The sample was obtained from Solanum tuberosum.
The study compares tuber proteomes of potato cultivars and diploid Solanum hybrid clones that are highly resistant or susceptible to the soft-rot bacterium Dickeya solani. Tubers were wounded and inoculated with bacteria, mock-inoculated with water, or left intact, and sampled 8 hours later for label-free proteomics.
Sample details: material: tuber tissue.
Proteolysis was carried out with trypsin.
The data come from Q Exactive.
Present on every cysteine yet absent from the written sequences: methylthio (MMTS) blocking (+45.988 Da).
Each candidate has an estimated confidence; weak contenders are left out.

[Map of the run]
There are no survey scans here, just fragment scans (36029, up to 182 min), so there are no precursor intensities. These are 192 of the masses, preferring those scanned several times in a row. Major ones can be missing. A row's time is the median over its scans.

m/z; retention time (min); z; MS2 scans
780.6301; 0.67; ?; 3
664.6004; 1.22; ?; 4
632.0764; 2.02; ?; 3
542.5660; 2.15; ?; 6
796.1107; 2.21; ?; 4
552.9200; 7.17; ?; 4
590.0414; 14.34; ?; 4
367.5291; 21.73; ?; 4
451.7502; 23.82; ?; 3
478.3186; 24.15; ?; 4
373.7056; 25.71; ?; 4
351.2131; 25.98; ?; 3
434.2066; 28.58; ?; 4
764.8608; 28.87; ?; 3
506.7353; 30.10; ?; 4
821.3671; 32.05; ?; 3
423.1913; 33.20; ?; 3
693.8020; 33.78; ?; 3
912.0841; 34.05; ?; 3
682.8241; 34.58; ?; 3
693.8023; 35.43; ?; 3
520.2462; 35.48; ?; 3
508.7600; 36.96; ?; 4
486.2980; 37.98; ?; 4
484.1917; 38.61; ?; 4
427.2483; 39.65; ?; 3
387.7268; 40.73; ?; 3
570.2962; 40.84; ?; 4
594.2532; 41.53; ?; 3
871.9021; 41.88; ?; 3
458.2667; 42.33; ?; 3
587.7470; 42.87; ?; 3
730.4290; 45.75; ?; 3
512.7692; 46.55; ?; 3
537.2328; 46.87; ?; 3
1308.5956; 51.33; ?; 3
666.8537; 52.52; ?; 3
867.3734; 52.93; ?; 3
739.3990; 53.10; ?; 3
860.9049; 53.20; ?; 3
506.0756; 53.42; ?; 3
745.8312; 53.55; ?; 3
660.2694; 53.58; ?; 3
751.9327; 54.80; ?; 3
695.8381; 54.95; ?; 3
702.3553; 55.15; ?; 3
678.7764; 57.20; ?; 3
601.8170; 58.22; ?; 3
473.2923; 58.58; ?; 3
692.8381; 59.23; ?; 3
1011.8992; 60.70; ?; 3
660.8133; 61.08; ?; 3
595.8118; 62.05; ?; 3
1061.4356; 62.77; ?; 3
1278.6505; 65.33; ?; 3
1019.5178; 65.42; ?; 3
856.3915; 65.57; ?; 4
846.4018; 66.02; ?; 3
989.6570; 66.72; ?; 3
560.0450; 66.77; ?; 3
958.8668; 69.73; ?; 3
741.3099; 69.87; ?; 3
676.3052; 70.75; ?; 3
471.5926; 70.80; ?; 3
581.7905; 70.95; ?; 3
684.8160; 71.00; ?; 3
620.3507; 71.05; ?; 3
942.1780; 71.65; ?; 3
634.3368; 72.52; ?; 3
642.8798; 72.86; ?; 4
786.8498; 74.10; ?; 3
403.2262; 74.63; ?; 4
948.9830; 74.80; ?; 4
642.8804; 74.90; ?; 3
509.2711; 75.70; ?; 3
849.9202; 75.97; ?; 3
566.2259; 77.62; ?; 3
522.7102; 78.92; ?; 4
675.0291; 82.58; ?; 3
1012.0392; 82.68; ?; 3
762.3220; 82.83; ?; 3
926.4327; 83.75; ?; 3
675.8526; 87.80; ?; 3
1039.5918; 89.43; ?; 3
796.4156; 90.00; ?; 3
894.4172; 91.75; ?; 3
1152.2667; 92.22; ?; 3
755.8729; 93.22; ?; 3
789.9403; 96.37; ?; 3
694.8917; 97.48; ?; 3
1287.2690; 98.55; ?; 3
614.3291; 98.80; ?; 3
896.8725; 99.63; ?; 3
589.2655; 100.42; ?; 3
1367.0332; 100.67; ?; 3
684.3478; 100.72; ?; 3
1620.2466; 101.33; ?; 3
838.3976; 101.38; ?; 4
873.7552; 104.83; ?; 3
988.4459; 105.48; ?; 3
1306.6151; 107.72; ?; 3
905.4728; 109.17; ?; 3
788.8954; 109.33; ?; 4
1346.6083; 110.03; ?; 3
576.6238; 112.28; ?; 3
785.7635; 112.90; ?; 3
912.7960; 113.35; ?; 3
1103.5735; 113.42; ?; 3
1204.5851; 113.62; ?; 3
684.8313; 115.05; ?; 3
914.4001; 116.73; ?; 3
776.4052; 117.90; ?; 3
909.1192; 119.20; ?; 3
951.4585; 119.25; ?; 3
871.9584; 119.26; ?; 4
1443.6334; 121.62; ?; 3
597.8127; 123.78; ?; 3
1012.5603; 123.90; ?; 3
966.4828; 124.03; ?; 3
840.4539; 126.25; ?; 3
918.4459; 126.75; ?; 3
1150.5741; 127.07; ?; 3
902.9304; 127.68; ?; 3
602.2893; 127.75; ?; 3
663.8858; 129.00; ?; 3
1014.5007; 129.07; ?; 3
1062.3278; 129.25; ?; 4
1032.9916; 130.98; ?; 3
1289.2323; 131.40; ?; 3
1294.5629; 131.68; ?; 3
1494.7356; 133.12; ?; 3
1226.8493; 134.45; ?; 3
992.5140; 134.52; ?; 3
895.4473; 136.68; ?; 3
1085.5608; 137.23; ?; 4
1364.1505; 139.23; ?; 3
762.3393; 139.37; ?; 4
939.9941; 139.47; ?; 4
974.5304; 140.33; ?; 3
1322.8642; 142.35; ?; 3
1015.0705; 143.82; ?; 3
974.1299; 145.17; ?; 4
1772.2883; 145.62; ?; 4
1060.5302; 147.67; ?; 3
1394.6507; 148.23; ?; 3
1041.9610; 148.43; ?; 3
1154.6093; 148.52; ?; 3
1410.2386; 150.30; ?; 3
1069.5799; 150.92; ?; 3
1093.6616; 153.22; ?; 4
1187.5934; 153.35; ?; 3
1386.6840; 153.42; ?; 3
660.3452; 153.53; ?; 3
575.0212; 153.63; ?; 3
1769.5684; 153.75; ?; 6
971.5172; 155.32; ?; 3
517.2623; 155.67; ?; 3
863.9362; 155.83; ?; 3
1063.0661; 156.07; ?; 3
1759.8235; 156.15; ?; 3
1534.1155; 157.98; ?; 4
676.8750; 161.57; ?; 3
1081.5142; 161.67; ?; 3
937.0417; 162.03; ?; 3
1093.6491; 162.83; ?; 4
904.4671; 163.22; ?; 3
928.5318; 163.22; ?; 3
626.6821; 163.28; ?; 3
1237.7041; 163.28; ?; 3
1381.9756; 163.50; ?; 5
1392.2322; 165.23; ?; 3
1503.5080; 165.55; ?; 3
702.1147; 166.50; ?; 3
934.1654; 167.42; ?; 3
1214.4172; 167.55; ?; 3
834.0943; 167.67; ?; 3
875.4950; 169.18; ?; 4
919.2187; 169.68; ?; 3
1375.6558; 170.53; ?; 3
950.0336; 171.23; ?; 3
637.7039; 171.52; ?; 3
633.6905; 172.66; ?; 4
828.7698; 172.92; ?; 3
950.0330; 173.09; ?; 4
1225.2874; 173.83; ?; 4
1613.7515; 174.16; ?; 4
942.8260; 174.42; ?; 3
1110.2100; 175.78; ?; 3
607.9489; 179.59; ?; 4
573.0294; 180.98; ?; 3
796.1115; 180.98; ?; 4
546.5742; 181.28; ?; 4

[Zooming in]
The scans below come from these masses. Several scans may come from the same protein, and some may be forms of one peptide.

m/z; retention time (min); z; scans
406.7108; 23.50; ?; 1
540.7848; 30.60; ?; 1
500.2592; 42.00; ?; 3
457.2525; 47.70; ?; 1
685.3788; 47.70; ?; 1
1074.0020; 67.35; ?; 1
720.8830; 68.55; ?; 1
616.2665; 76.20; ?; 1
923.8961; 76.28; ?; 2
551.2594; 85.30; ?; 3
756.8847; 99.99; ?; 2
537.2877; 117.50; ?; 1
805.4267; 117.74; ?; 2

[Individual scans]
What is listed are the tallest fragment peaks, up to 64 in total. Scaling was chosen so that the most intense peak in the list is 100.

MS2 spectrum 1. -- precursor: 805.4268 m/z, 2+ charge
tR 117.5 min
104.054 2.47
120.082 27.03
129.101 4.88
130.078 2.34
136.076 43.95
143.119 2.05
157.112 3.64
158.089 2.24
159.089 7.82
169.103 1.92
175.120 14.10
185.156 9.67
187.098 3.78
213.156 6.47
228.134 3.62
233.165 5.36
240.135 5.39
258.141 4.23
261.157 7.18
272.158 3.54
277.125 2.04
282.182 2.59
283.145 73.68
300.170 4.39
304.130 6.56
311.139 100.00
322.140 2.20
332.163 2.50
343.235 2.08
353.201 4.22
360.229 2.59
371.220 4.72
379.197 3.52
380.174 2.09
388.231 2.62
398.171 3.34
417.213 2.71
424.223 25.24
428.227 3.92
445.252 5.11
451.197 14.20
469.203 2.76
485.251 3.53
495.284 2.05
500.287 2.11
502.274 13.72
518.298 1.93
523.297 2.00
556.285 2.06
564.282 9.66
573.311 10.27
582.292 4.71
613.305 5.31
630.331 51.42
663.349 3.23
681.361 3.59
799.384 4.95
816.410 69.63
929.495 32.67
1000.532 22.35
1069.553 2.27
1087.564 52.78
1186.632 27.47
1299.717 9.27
Peak labels: y_1 175.120, y_4 388.231, y_5 445.252, y_6 502.274, y_7 573.311, y_8 630.331, y_9 816.410, y_10 929.495, y_11 1000.532, y_12 1087.564, y_13 1186.632, y_14 1299.717, b_2 311.139, b_3 424.223, b_4 523.297, b_6 681.361, y_5-NH3 428.227, y_6-NH3 485.251, y_7-NH3 556.285, y_8-NH3 613.305, y_9-NH3 799.384, y_12-H2O 1069.553, b_6-H2O 663.349, a_2 283.145, int IW 300.170, int FIV 360.229, imm F 120.082, imm Y 136.076, imm W 159.089
Sequence: YFIVSAIWGAGGGGVR (near certain, 99%)
Protein: KTI-D protein (KTI-D, A0A097H168)

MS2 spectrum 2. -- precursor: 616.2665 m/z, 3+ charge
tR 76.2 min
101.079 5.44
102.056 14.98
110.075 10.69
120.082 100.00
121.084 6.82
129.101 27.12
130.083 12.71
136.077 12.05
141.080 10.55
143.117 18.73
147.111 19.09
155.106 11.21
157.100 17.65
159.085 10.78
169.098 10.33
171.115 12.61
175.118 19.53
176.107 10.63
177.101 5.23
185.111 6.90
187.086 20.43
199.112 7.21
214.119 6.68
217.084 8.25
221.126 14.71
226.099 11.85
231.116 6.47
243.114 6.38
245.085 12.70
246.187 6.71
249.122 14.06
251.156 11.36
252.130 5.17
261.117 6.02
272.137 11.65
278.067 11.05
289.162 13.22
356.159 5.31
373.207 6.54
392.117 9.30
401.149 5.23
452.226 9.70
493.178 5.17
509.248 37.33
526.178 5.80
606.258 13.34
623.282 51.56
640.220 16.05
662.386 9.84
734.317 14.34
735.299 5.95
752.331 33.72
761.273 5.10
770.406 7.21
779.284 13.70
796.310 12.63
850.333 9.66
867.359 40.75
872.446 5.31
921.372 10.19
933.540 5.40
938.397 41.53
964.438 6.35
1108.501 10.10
Peak labels: y_1 175.118, y_2 289.162, y_3 452.226, y_4 509.248, y_5 623.282, y_6 752.331, y_7 867.359, y_8 938.397, y_10 1108.501, b_2 249.122, b_4 526.178, b_5 640.220, b_7 796.310, y_2-NH3 272.137, y_5-NH3 606.258, y_6-H2O 734.317, y_6-NH3 735.299, y_7-NH3 850.333, y_8-NH3 921.372, b_2-H2O 231.116, b_7-NH3 779.284, a_2 221.126, int NV 214.119, imm E 102.056, imm F 120.082, imm Y 136.077, imm F 13C 121.084
Sequence: FTCQNVGIADENGYNR (near certain, 99%)
Protein: KTI-D protein (KTI-D, A0A097H168)

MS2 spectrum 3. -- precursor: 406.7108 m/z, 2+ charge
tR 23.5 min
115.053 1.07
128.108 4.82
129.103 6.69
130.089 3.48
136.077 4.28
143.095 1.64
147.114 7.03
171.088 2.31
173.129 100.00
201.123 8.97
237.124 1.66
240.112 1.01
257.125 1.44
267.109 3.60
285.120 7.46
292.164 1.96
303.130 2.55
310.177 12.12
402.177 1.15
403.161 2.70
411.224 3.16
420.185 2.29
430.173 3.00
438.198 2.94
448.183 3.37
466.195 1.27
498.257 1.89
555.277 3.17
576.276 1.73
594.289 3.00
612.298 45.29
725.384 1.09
Peak labels: y_1 147.114, y_2 310.177, y_3 411.224, y_4 498.257, y_5 555.277, y_6 612.298, y_7 725.384, b_2 201.123, y_1-H2O 129.103, y_1-NH3 130.089, y_2-H2O 292.164, y_6-H2O 594.289, a_2 173.129, int GGST 303.130, imm Y 136.077
Sequence: SLGGSTYK (near certain, 99%)
Protein: KTI-D protein (KTI-D, A0A097H168)

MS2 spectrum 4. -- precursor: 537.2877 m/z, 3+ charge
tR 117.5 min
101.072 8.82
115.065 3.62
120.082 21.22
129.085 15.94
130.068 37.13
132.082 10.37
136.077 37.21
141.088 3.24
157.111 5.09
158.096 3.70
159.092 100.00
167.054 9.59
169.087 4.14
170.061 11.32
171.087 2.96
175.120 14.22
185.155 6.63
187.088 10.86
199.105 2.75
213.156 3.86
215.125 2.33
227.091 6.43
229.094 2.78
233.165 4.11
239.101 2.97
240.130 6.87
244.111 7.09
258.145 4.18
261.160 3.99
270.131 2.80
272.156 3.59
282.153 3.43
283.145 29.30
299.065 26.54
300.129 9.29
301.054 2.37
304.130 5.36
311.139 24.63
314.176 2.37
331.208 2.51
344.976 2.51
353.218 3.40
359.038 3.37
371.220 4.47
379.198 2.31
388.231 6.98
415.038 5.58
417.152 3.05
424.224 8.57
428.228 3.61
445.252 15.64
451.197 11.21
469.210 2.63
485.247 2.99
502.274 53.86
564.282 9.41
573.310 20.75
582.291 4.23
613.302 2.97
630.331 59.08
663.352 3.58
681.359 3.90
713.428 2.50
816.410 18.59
The same neutral mass as scan 1, at another charge and at about the same time. Recurring here: that scan's b_6, y_1, y_4, y_5, y_6, y_7, y_8 and y_9.
Peak labels: y_1 175.120, y_3 331.208, y_4 388.231, y_5 445.252, y_6 502.274, y_7 573.310, y_8 630.331, y_9 816.410, b_2 311.139, b_3 424.224, b_6 681.359, y_2-NH3^2 129.085, y_5-NH3 428.228, y_6-NH3 485.247, y_8-NH3 613.302, b_6-H2O 663.352, a_2 283.145, int GGGG 229.094, int FI-CO 233.165, int VSA 258.145, int FI 261.160, imm F 120.082, imm Y 136.077, imm W 159.092
Sequence: YFIVSAIWGAGGGGVR (near certain, 99%)
Protein: KTI-D protein (KTI-D, A0A097H168)

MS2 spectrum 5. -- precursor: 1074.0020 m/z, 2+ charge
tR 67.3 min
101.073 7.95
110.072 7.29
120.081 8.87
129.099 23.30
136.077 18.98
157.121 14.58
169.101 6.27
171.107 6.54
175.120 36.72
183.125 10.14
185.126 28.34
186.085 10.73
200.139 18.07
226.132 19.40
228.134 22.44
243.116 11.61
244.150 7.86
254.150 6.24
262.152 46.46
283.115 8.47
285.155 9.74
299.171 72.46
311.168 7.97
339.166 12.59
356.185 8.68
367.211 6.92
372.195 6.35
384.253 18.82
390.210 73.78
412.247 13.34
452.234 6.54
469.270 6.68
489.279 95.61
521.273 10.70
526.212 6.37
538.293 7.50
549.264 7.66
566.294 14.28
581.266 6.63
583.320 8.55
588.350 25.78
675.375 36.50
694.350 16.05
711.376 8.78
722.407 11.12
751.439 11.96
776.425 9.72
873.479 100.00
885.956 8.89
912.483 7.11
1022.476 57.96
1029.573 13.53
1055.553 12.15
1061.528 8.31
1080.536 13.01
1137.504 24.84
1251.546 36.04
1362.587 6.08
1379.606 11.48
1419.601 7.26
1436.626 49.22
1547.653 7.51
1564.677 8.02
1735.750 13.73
Peak labels: y_1 175.120, y_2 262.152, y_3 390.210, y_4 489.279, y_5 588.350, y_6 675.375, y_7 776.425, y_8 873.479, y_9 1022.476, y_10 1137.504, y_11 1251.546, y_12 1379.606, y_13 1436.626, y_14 1564.677, y_16 1735.750, b_2 185.126, b_3 299.171, b_6 583.320, b_7 711.376, y_3-H2O 372.195, y_12-NH3 1362.587, y_13-NH3 1419.601, y_14-NH3 1547.653, b_6-NH3 566.294, b_7-NH3 694.350, int NL-CO 200.139, int NL 228.134, int NLG 285.155
Sequence: LANLGNQGQNDCPTSVVQSR (near certain, 99%)
Protein: KTI-D protein (KTI-D, A0A097H168)

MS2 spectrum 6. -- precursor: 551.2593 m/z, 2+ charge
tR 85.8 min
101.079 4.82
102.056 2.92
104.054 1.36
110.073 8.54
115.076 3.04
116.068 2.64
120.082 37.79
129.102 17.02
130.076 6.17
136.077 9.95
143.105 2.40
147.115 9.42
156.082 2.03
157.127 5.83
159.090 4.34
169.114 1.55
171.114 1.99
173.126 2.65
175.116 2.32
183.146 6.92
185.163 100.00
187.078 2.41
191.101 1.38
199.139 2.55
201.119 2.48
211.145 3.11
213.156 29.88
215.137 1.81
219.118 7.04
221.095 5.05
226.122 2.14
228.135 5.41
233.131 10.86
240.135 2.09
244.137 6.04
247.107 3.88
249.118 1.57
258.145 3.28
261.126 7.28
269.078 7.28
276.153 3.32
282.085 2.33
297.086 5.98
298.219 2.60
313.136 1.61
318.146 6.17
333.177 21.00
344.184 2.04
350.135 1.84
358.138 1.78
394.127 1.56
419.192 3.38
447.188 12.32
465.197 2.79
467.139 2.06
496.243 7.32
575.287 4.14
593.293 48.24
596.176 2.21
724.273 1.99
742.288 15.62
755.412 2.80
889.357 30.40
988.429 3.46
Peak labels: y_1 147.115, y_2 276.153, y_3 333.177, y_4 496.243, y_5 593.293, y_6 742.288, y_7 889.357, y_8 988.429, b_2 213.156, y_1-H2O 129.102, y_2-H2O 258.145, y_5-H2O 575.287, y_6-H2O 724.273, a_2 185.163, int PYG 318.146, int YGE 350.135, int FCP 394.127, int PYGE 447.188, int CPYG 467.139, imm E 102.056, imm F 120.082, imm Y 136.077
Sequence: LVFCPYGEK (near certain, 99%)
Protein: KTI-D protein (KTI-D, A0A097H168)

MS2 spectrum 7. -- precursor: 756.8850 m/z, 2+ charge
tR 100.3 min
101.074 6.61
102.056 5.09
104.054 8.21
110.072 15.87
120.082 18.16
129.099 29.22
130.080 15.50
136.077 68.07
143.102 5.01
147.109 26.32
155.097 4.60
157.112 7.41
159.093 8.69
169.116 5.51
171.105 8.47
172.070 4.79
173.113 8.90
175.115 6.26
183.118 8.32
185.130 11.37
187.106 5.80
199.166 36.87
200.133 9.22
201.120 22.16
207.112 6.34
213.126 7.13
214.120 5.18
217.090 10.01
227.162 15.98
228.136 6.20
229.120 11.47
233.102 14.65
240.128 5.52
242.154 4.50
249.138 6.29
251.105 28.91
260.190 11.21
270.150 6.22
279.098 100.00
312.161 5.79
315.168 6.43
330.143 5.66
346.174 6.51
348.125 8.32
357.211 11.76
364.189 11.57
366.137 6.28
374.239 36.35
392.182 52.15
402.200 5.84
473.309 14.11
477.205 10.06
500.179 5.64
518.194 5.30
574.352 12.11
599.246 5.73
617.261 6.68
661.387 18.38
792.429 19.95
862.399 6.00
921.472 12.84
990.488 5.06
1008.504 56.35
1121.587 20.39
Peak labels: y_3 374.239, y_4 473.309, y_5 574.352, y_6 661.387, y_7 792.429, y_8 921.472, y_9 1008.504, y_10 1121.587, b_2 279.098, b_3 392.182, y_3-NH3 357.211, y_9-H2O 990.488, a_2 251.105, a_3 364.189, int VN 214.120, int NI 228.136, int DI 229.120, int TVN 315.168, int SEM 348.125, int STVN 402.200, imm E 102.056, imm M 104.054, imm Y 136.077
Sequence: YDIISEMSTVNIK (near certain, 99%)
Protein: KTI-D protein (KTI-D, A0A097H168)

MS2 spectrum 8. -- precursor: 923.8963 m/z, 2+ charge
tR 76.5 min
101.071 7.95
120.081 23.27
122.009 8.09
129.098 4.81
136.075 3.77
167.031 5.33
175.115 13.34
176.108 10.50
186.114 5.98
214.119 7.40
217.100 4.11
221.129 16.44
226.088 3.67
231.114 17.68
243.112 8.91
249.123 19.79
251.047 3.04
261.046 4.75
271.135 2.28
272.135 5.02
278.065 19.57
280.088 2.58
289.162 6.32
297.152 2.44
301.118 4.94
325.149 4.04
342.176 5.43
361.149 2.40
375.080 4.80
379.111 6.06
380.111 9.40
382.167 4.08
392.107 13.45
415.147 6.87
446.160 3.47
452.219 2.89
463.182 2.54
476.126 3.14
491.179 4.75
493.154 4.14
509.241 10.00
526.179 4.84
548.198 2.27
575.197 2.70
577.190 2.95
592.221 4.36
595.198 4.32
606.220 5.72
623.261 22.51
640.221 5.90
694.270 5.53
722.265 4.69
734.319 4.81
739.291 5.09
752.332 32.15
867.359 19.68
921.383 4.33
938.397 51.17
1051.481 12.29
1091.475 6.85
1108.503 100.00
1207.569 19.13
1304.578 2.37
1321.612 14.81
The same neutral mass as scan 2, at another charge and at about the same time. Recurring here: scan 2's b_4, b_5, y_2, y_4, y_6, y_7, y_8 and y_10.
Peak labels: y_2 289.162, y_4 509.241, y_6 752.332, y_7 867.359, y_8 938.397, y_9 1051.481, y_10 1108.503, y_11 1207.569, y_12 1321.612, b_2 249.123, b_4 526.179, b_5 640.221, b_6 739.291, y_2-NH3 272.135, y_6-H2O 734.319, y_10-NH3 1091.475, y_12-NH3 1304.578, b_2-H2O 231.114, b_3-H2O 380.111, b_6-NH3 722.265, a_2 221.129, int NV 214.119, int CQ 278.065, int QNV 342.176, int TCQ 379.111, int CQN 392.107, int TCQN 493.154, imm Q 101.071, imm F 120.081, imm Y 136.075
Sequence: FTCQNVGIADENGYNR (near certain, 99%)
Protein: KTI-D protein (KTI-D, A0A097H168)

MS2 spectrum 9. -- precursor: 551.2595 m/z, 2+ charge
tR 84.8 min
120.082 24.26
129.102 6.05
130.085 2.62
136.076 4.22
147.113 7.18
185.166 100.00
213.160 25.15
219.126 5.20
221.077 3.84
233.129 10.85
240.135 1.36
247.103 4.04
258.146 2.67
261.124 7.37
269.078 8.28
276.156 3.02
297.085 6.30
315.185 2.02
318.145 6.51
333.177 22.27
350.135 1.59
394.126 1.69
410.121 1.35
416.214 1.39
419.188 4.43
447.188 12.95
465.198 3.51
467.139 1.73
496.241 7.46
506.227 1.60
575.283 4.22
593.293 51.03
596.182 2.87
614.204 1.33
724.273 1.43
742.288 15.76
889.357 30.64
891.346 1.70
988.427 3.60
The same precursor as scan 6. The peaks in common include that scan's y_1, y_2, y_3, y_4, y_5, y_6, y_7 and y_8.
Peak labels: y_1 147.113, y_2 276.156, y_3 333.177, y_4 496.241, y_5 593.293, y_6 742.288, y_7 889.357, y_8 988.427, b_2 213.160, y_1-H2O 129.102, y_1-NH3 130.085, y_2-H2O 258.146, y_5-H2O 575.283, y_6-H2O 724.273, a_2 185.166, int PY-CO 233.129, int PY 261.124, int PYG 318.145, int YGE 350.135, int FCP 394.126, int CPY 410.121, int PYGE 447.188, int CPYG 467.139, imm F 120.082, imm Y 136.076
Sequence: LVFCPYGEK (near certain, 99%)
Protein: KTI-D protein (KTI-D, A0A097H168)

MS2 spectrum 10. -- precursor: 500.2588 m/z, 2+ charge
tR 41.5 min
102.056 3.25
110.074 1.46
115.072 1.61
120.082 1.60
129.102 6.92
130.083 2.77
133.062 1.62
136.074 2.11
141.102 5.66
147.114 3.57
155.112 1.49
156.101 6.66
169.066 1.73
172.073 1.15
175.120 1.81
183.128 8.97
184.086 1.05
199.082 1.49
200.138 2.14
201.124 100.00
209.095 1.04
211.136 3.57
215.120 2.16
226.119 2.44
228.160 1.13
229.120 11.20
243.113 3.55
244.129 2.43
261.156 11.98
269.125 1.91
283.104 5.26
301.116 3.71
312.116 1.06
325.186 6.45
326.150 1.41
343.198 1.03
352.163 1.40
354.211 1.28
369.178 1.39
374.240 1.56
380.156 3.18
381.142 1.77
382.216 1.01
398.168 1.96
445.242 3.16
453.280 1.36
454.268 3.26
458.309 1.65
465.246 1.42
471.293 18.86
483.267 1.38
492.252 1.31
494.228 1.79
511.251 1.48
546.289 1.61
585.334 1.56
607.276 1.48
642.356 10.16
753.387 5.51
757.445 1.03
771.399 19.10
Peak labels: y_1 147.114, y_2 261.156, y_3 374.240, y_4 471.293, y_5 585.334, y_6 642.356, y_7 771.399, b_2 229.120, y_1-H2O 129.102, y_2-NH3 244.129, y_4-H2O 453.280, y_4-NH3 454.268, y_7-H2O 753.387, a_2 201.124, int GN 172.073, int GNP 269.125, int EGN-H2O 283.104, int EGN 301.116, int NPL 325.186, int EGNP 398.168, imm E 102.056
Sequence: DIEGNPLNK (near certain, 99%)
Protein: KTI-D protein (KTI-D, A0A097H168)

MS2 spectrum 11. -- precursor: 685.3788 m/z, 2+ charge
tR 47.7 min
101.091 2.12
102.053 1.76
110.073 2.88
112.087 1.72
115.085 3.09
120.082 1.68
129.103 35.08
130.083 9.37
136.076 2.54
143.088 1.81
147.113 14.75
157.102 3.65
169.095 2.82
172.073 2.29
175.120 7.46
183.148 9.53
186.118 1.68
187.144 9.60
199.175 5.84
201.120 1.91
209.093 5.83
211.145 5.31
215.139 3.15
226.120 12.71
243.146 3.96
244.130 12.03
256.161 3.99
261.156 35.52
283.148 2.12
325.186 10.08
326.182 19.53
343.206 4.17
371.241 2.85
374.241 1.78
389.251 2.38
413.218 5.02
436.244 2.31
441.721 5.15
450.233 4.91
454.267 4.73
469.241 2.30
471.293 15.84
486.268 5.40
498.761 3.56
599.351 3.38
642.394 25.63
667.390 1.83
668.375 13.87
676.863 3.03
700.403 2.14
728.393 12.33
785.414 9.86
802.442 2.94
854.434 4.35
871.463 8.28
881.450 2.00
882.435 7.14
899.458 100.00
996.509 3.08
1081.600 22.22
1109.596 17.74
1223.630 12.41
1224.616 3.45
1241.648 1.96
Relative to scan 10, this peptide measures about 370.24 Da heavier. Shared peaks include that scan's y_1, y_2, y_3 and y_4. Moved by the same mass: scan 10's b_2 to 599.351 (b_5 here).
Peak labels: y_1 147.113, y_2 261.156, y_3 374.241, y_4 471.293, b_2 215.139, b_3 371.241, b_4 486.268, b_5 599.351, b_6 728.393, b_7 785.414, b_8 899.458, b_8^2 450.233, b_9 996.509, b_9^2 498.761, b_10 1109.596, b_11 1223.630, y_1-H2O 129.103, y_2-H2O 243.146, y_2-NH3 244.130, y_4-NH3 454.267, b_4-NH3 469.241, b_8-H2O 881.450, b_8-NH3 882.435, b_8-NH3^2 441.721, a_2 187.144, a_6 700.403, a_8 871.463, a_10 1081.600, precursor-NH3^2 676.863, int GN 172.073, int PL-CO 183.148, int PL 211.145, int NPL 325.186, imm R-NH3 112.087
Sequence: TIRDIEGNPLNK (very likely, 90%)
Protein: KTI-D protein (KTI-D, A0A097H168)

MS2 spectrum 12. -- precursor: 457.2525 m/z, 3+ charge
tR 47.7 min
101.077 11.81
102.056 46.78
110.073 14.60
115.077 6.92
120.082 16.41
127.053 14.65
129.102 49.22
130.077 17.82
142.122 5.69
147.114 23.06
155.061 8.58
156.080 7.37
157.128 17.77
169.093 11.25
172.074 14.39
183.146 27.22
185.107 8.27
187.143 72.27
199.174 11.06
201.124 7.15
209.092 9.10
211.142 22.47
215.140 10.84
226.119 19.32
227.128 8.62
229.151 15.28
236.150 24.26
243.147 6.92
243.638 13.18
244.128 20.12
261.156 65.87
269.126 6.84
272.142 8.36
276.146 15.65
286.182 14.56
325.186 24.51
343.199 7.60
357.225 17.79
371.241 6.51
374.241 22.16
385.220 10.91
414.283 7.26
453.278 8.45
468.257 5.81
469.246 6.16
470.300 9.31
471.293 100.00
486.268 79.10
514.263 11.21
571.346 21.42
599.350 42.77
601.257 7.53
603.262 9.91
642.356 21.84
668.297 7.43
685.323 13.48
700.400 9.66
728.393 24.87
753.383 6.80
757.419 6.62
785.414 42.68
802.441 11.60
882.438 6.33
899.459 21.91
Same neutral mass as scan 11, at another charge and at about the same time. Recurring here: scan 11's b_5, b_6, b_7, b_8, y_1, y_2, y_3 and y_4.
Peak labels: y_1 147.114, y_2 261.156, y_3 374.241, y_4 471.293, y_4^2 236.150, y_6 642.356, b_2 215.140, b_3 371.241, b_4 486.268, b_4^2 243.638, b_5 599.350, b_6 728.393, b_7 785.414, b_8 899.459, y_1-H2O 129.102, y_2-H2O 243.147, y_2-NH3 244.128, y_7-H2O 753.383, b_4-H2O 468.257, b_4-NH3 469.246, b_8-NH3 882.438, a_2 187.143, a_6 700.400, a_7 757.419, int GNP 269.126, int NPL 325.186, int IRD 385.220, int RDIE 514.263, imm E 102.056
Sequence: TIRDIEGNPLNK (near certain, 99%)
Protein: KTI-D protein (KTI-D, A0A097H168)

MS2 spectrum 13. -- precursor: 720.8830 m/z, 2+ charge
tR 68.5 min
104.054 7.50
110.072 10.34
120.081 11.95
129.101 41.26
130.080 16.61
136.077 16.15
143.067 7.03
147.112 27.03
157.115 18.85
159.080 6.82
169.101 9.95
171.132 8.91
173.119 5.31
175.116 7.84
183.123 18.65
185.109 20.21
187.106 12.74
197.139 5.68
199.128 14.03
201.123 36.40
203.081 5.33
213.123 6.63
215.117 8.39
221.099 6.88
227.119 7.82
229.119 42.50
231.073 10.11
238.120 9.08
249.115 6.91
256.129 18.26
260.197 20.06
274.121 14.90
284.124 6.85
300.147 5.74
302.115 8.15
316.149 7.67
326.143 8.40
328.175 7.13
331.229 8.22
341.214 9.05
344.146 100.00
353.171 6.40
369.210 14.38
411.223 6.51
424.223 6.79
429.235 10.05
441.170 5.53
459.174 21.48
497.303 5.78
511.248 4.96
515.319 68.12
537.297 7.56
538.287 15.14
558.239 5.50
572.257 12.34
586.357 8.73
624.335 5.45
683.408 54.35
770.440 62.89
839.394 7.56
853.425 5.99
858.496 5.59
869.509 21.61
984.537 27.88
Peak labels: y_1 147.112, y_2 260.197, y_5 515.319, y_6 586.357, y_7 683.408, y_8 770.440, y_9 869.509, y_10 984.537, b_2 229.119, b_3 344.146, b_5 572.257, y_1-H2O 129.101, a_2 201.123, a_3 316.149, int SPA-H2O 238.120, int SPA 256.129, int PAPSA 424.223, int DDLD 459.174
Sequence: LDDLDVSPAPSALK (near certain, 99%)
Protein: Uncharacterized protein (KY290_014810, A0ABQ7VQS9)

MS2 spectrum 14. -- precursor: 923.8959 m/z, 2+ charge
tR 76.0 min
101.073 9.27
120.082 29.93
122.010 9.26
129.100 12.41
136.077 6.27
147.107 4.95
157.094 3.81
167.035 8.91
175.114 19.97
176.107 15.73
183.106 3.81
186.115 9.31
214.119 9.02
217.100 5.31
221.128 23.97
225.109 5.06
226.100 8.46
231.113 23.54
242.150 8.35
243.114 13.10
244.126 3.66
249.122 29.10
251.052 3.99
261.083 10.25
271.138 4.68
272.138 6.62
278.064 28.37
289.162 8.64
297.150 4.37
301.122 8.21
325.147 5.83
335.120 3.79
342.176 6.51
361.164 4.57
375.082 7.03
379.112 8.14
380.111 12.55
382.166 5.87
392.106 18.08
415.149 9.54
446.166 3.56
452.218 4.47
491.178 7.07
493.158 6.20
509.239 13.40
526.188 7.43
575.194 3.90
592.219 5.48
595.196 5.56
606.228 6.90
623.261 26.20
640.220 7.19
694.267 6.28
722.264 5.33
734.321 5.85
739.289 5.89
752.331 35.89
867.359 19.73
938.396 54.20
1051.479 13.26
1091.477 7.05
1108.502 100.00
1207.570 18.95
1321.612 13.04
The same neutral mass as scan 2, at another charge and at about the same time. The peaks in common include that scan's b_2, b_5, y_2, y_6, y_7, y_8 and y_10.
Peak labels: y_2 289.162, y_6 752.331, y_7 867.359, y_8 938.396, y_9 1051.479, y_10 1108.502, y_11 1207.570, y_12 1321.612, b_2 249.122, b_5 640.220, b_6 739.289, y_2-NH3 272.138, y_6-H2O 734.321, y_10-NH3 1091.477, b_2-H2O 231.113, b_3-H2O 380.111, b_6-NH3 722.264, a_2 221.128, int NV 214.119, int GIA 242.150, int TC 251.052, int NVG 271.138, int CQ 278.064, int QNV 342.176, int TCQ 379.112, int CQN 392.106, imm F 120.082, imm Y 136.077
Sequence: FTCQNVGIADENGYNR (near certain, 99%)
Protein: KTI-D protein (KTI-D, A0A097H168)

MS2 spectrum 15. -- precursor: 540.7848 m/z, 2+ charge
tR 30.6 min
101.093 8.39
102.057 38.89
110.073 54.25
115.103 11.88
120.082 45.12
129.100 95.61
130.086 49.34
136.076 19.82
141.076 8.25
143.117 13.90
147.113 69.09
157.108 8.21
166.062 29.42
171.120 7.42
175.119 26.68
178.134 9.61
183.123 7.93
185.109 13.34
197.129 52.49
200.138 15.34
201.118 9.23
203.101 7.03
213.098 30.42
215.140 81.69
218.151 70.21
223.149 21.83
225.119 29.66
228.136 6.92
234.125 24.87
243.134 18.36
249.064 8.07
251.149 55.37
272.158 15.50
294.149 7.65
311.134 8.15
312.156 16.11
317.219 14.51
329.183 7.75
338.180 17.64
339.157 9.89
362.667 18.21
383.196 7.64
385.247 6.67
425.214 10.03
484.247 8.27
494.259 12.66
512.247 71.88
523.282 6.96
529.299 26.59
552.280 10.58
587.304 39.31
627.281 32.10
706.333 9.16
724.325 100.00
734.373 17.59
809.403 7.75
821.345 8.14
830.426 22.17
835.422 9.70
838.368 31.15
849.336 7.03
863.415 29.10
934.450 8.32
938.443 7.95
Peak labels: y_1 147.113, y_2 218.151, y_3 317.219, y_5 529.299, y_8 830.426, y_9^2 484.247, b_2 251.149, b_3 338.180, b_5 552.280, b_8 863.415, b_9 934.450, y_1-NH3 130.086, y_2-H2O 200.138, int DVP 312.156, int PDVA 383.196, imm H 110.073
Sequence: LHSDVPDVAK (very likely, 90%)
Protein: Uncharacterized protein (KY290_014810, A0ABQ7VQS9)
Probably mixed in: ELNPDSSYR, charge 2, m/z 540.75; its peaks: y_1 175.119, b_2 243.134, y_3 425.214, y_4 512.247, y_6 724.325, y_7 838.368

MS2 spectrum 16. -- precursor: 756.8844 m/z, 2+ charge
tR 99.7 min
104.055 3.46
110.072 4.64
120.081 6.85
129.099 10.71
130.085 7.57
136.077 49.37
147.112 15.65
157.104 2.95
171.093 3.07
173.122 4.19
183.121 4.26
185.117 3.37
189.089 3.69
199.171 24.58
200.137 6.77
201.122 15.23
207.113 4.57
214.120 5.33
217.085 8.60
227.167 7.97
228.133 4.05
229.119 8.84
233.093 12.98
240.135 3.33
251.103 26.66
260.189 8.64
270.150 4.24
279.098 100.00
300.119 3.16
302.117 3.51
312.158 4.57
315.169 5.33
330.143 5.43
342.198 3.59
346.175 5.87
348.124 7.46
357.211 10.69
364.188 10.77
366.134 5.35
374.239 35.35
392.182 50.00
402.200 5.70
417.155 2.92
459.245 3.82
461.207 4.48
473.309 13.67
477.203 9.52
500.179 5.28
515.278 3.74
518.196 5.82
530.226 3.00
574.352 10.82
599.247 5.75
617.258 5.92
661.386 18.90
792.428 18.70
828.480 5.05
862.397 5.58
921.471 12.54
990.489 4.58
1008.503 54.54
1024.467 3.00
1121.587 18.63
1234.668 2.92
Same precursor as scan 7. Shared peaks include that scan's y_3, y_4, y_5, y_6, y_7, y_8, y_9 and y_10.
Peak labels: y_1 147.112, y_3 374.239, y_4 473.309, y_5 574.352, y_6 661.386, y_7 792.428, y_8 921.471, y_9 1008.503, y_10 1121.587, y_11 1234.668, b_2 279.098, b_3 392.182, y_1-NH3 130.085, y_3-NH3 357.211, y_9-H2O 990.489, a_2 251.103, a_3 364.188, int ST 189.089, int NI-CO 200.137, int IS 201.122, int VN 214.120, int NI 228.133, int DI 229.119, int TVN 315.169, int SEM 348.124, int STVN 402.200, int ISEM 461.207, imm M 104.055, imm Y 136.077
Sequence: YDIISEMSTVNIK (near certain, 99%)
Protein: KTI-D protein (KTI-D, A0A097H168)

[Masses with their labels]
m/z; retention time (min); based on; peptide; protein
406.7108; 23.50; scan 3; SLGGSTYK; KTI-D
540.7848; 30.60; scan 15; LHSDVPDVAK; Uncharacterized protein (A0ABQ7VQS9)
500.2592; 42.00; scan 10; DIEGNPLNK; KTI-D
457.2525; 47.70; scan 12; TIRDIEGNPLNK; KTI-D
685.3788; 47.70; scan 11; TIRDIEGNPLNK; KTI-D
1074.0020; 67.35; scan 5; LANLGNQGQNDCPTSVVQSR; KTI-D
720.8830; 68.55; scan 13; LDDLDVSPAPSALK; Uncharacterized protein (A0ABQ7VQS9)
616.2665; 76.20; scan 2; FTCQNVGIADENGYNR; KTI-D
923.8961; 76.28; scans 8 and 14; FTCQNVGIADENGYNR; KTI-D
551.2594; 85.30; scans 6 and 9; LVFCPYGEK; KTI-D
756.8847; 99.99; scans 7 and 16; YDIISEMSTVNIK; KTI-D
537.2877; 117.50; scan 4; YFIVSAIWGAGGGGVR; KTI-D
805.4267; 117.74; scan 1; YFIVSAIWGAGGGGVR; KTI-D

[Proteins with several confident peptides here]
- Scans 1, 2, 3, 4, 5, 6, 7, 8, 9, 10, 11, 12, 14 and 16: 8 peptides of KTI-D protein (KTI-D, A0A097H168). These scans cover residues 19-30, 34-69, 87-99 and 148-180 of its 203 residues.
- Scans 13 and 15: 2 peptides of Uncharacterized protein (KY290_014810, A0ABQ7VQS9). These scans cover residues 159-168 and 469-482 of its 586 residues.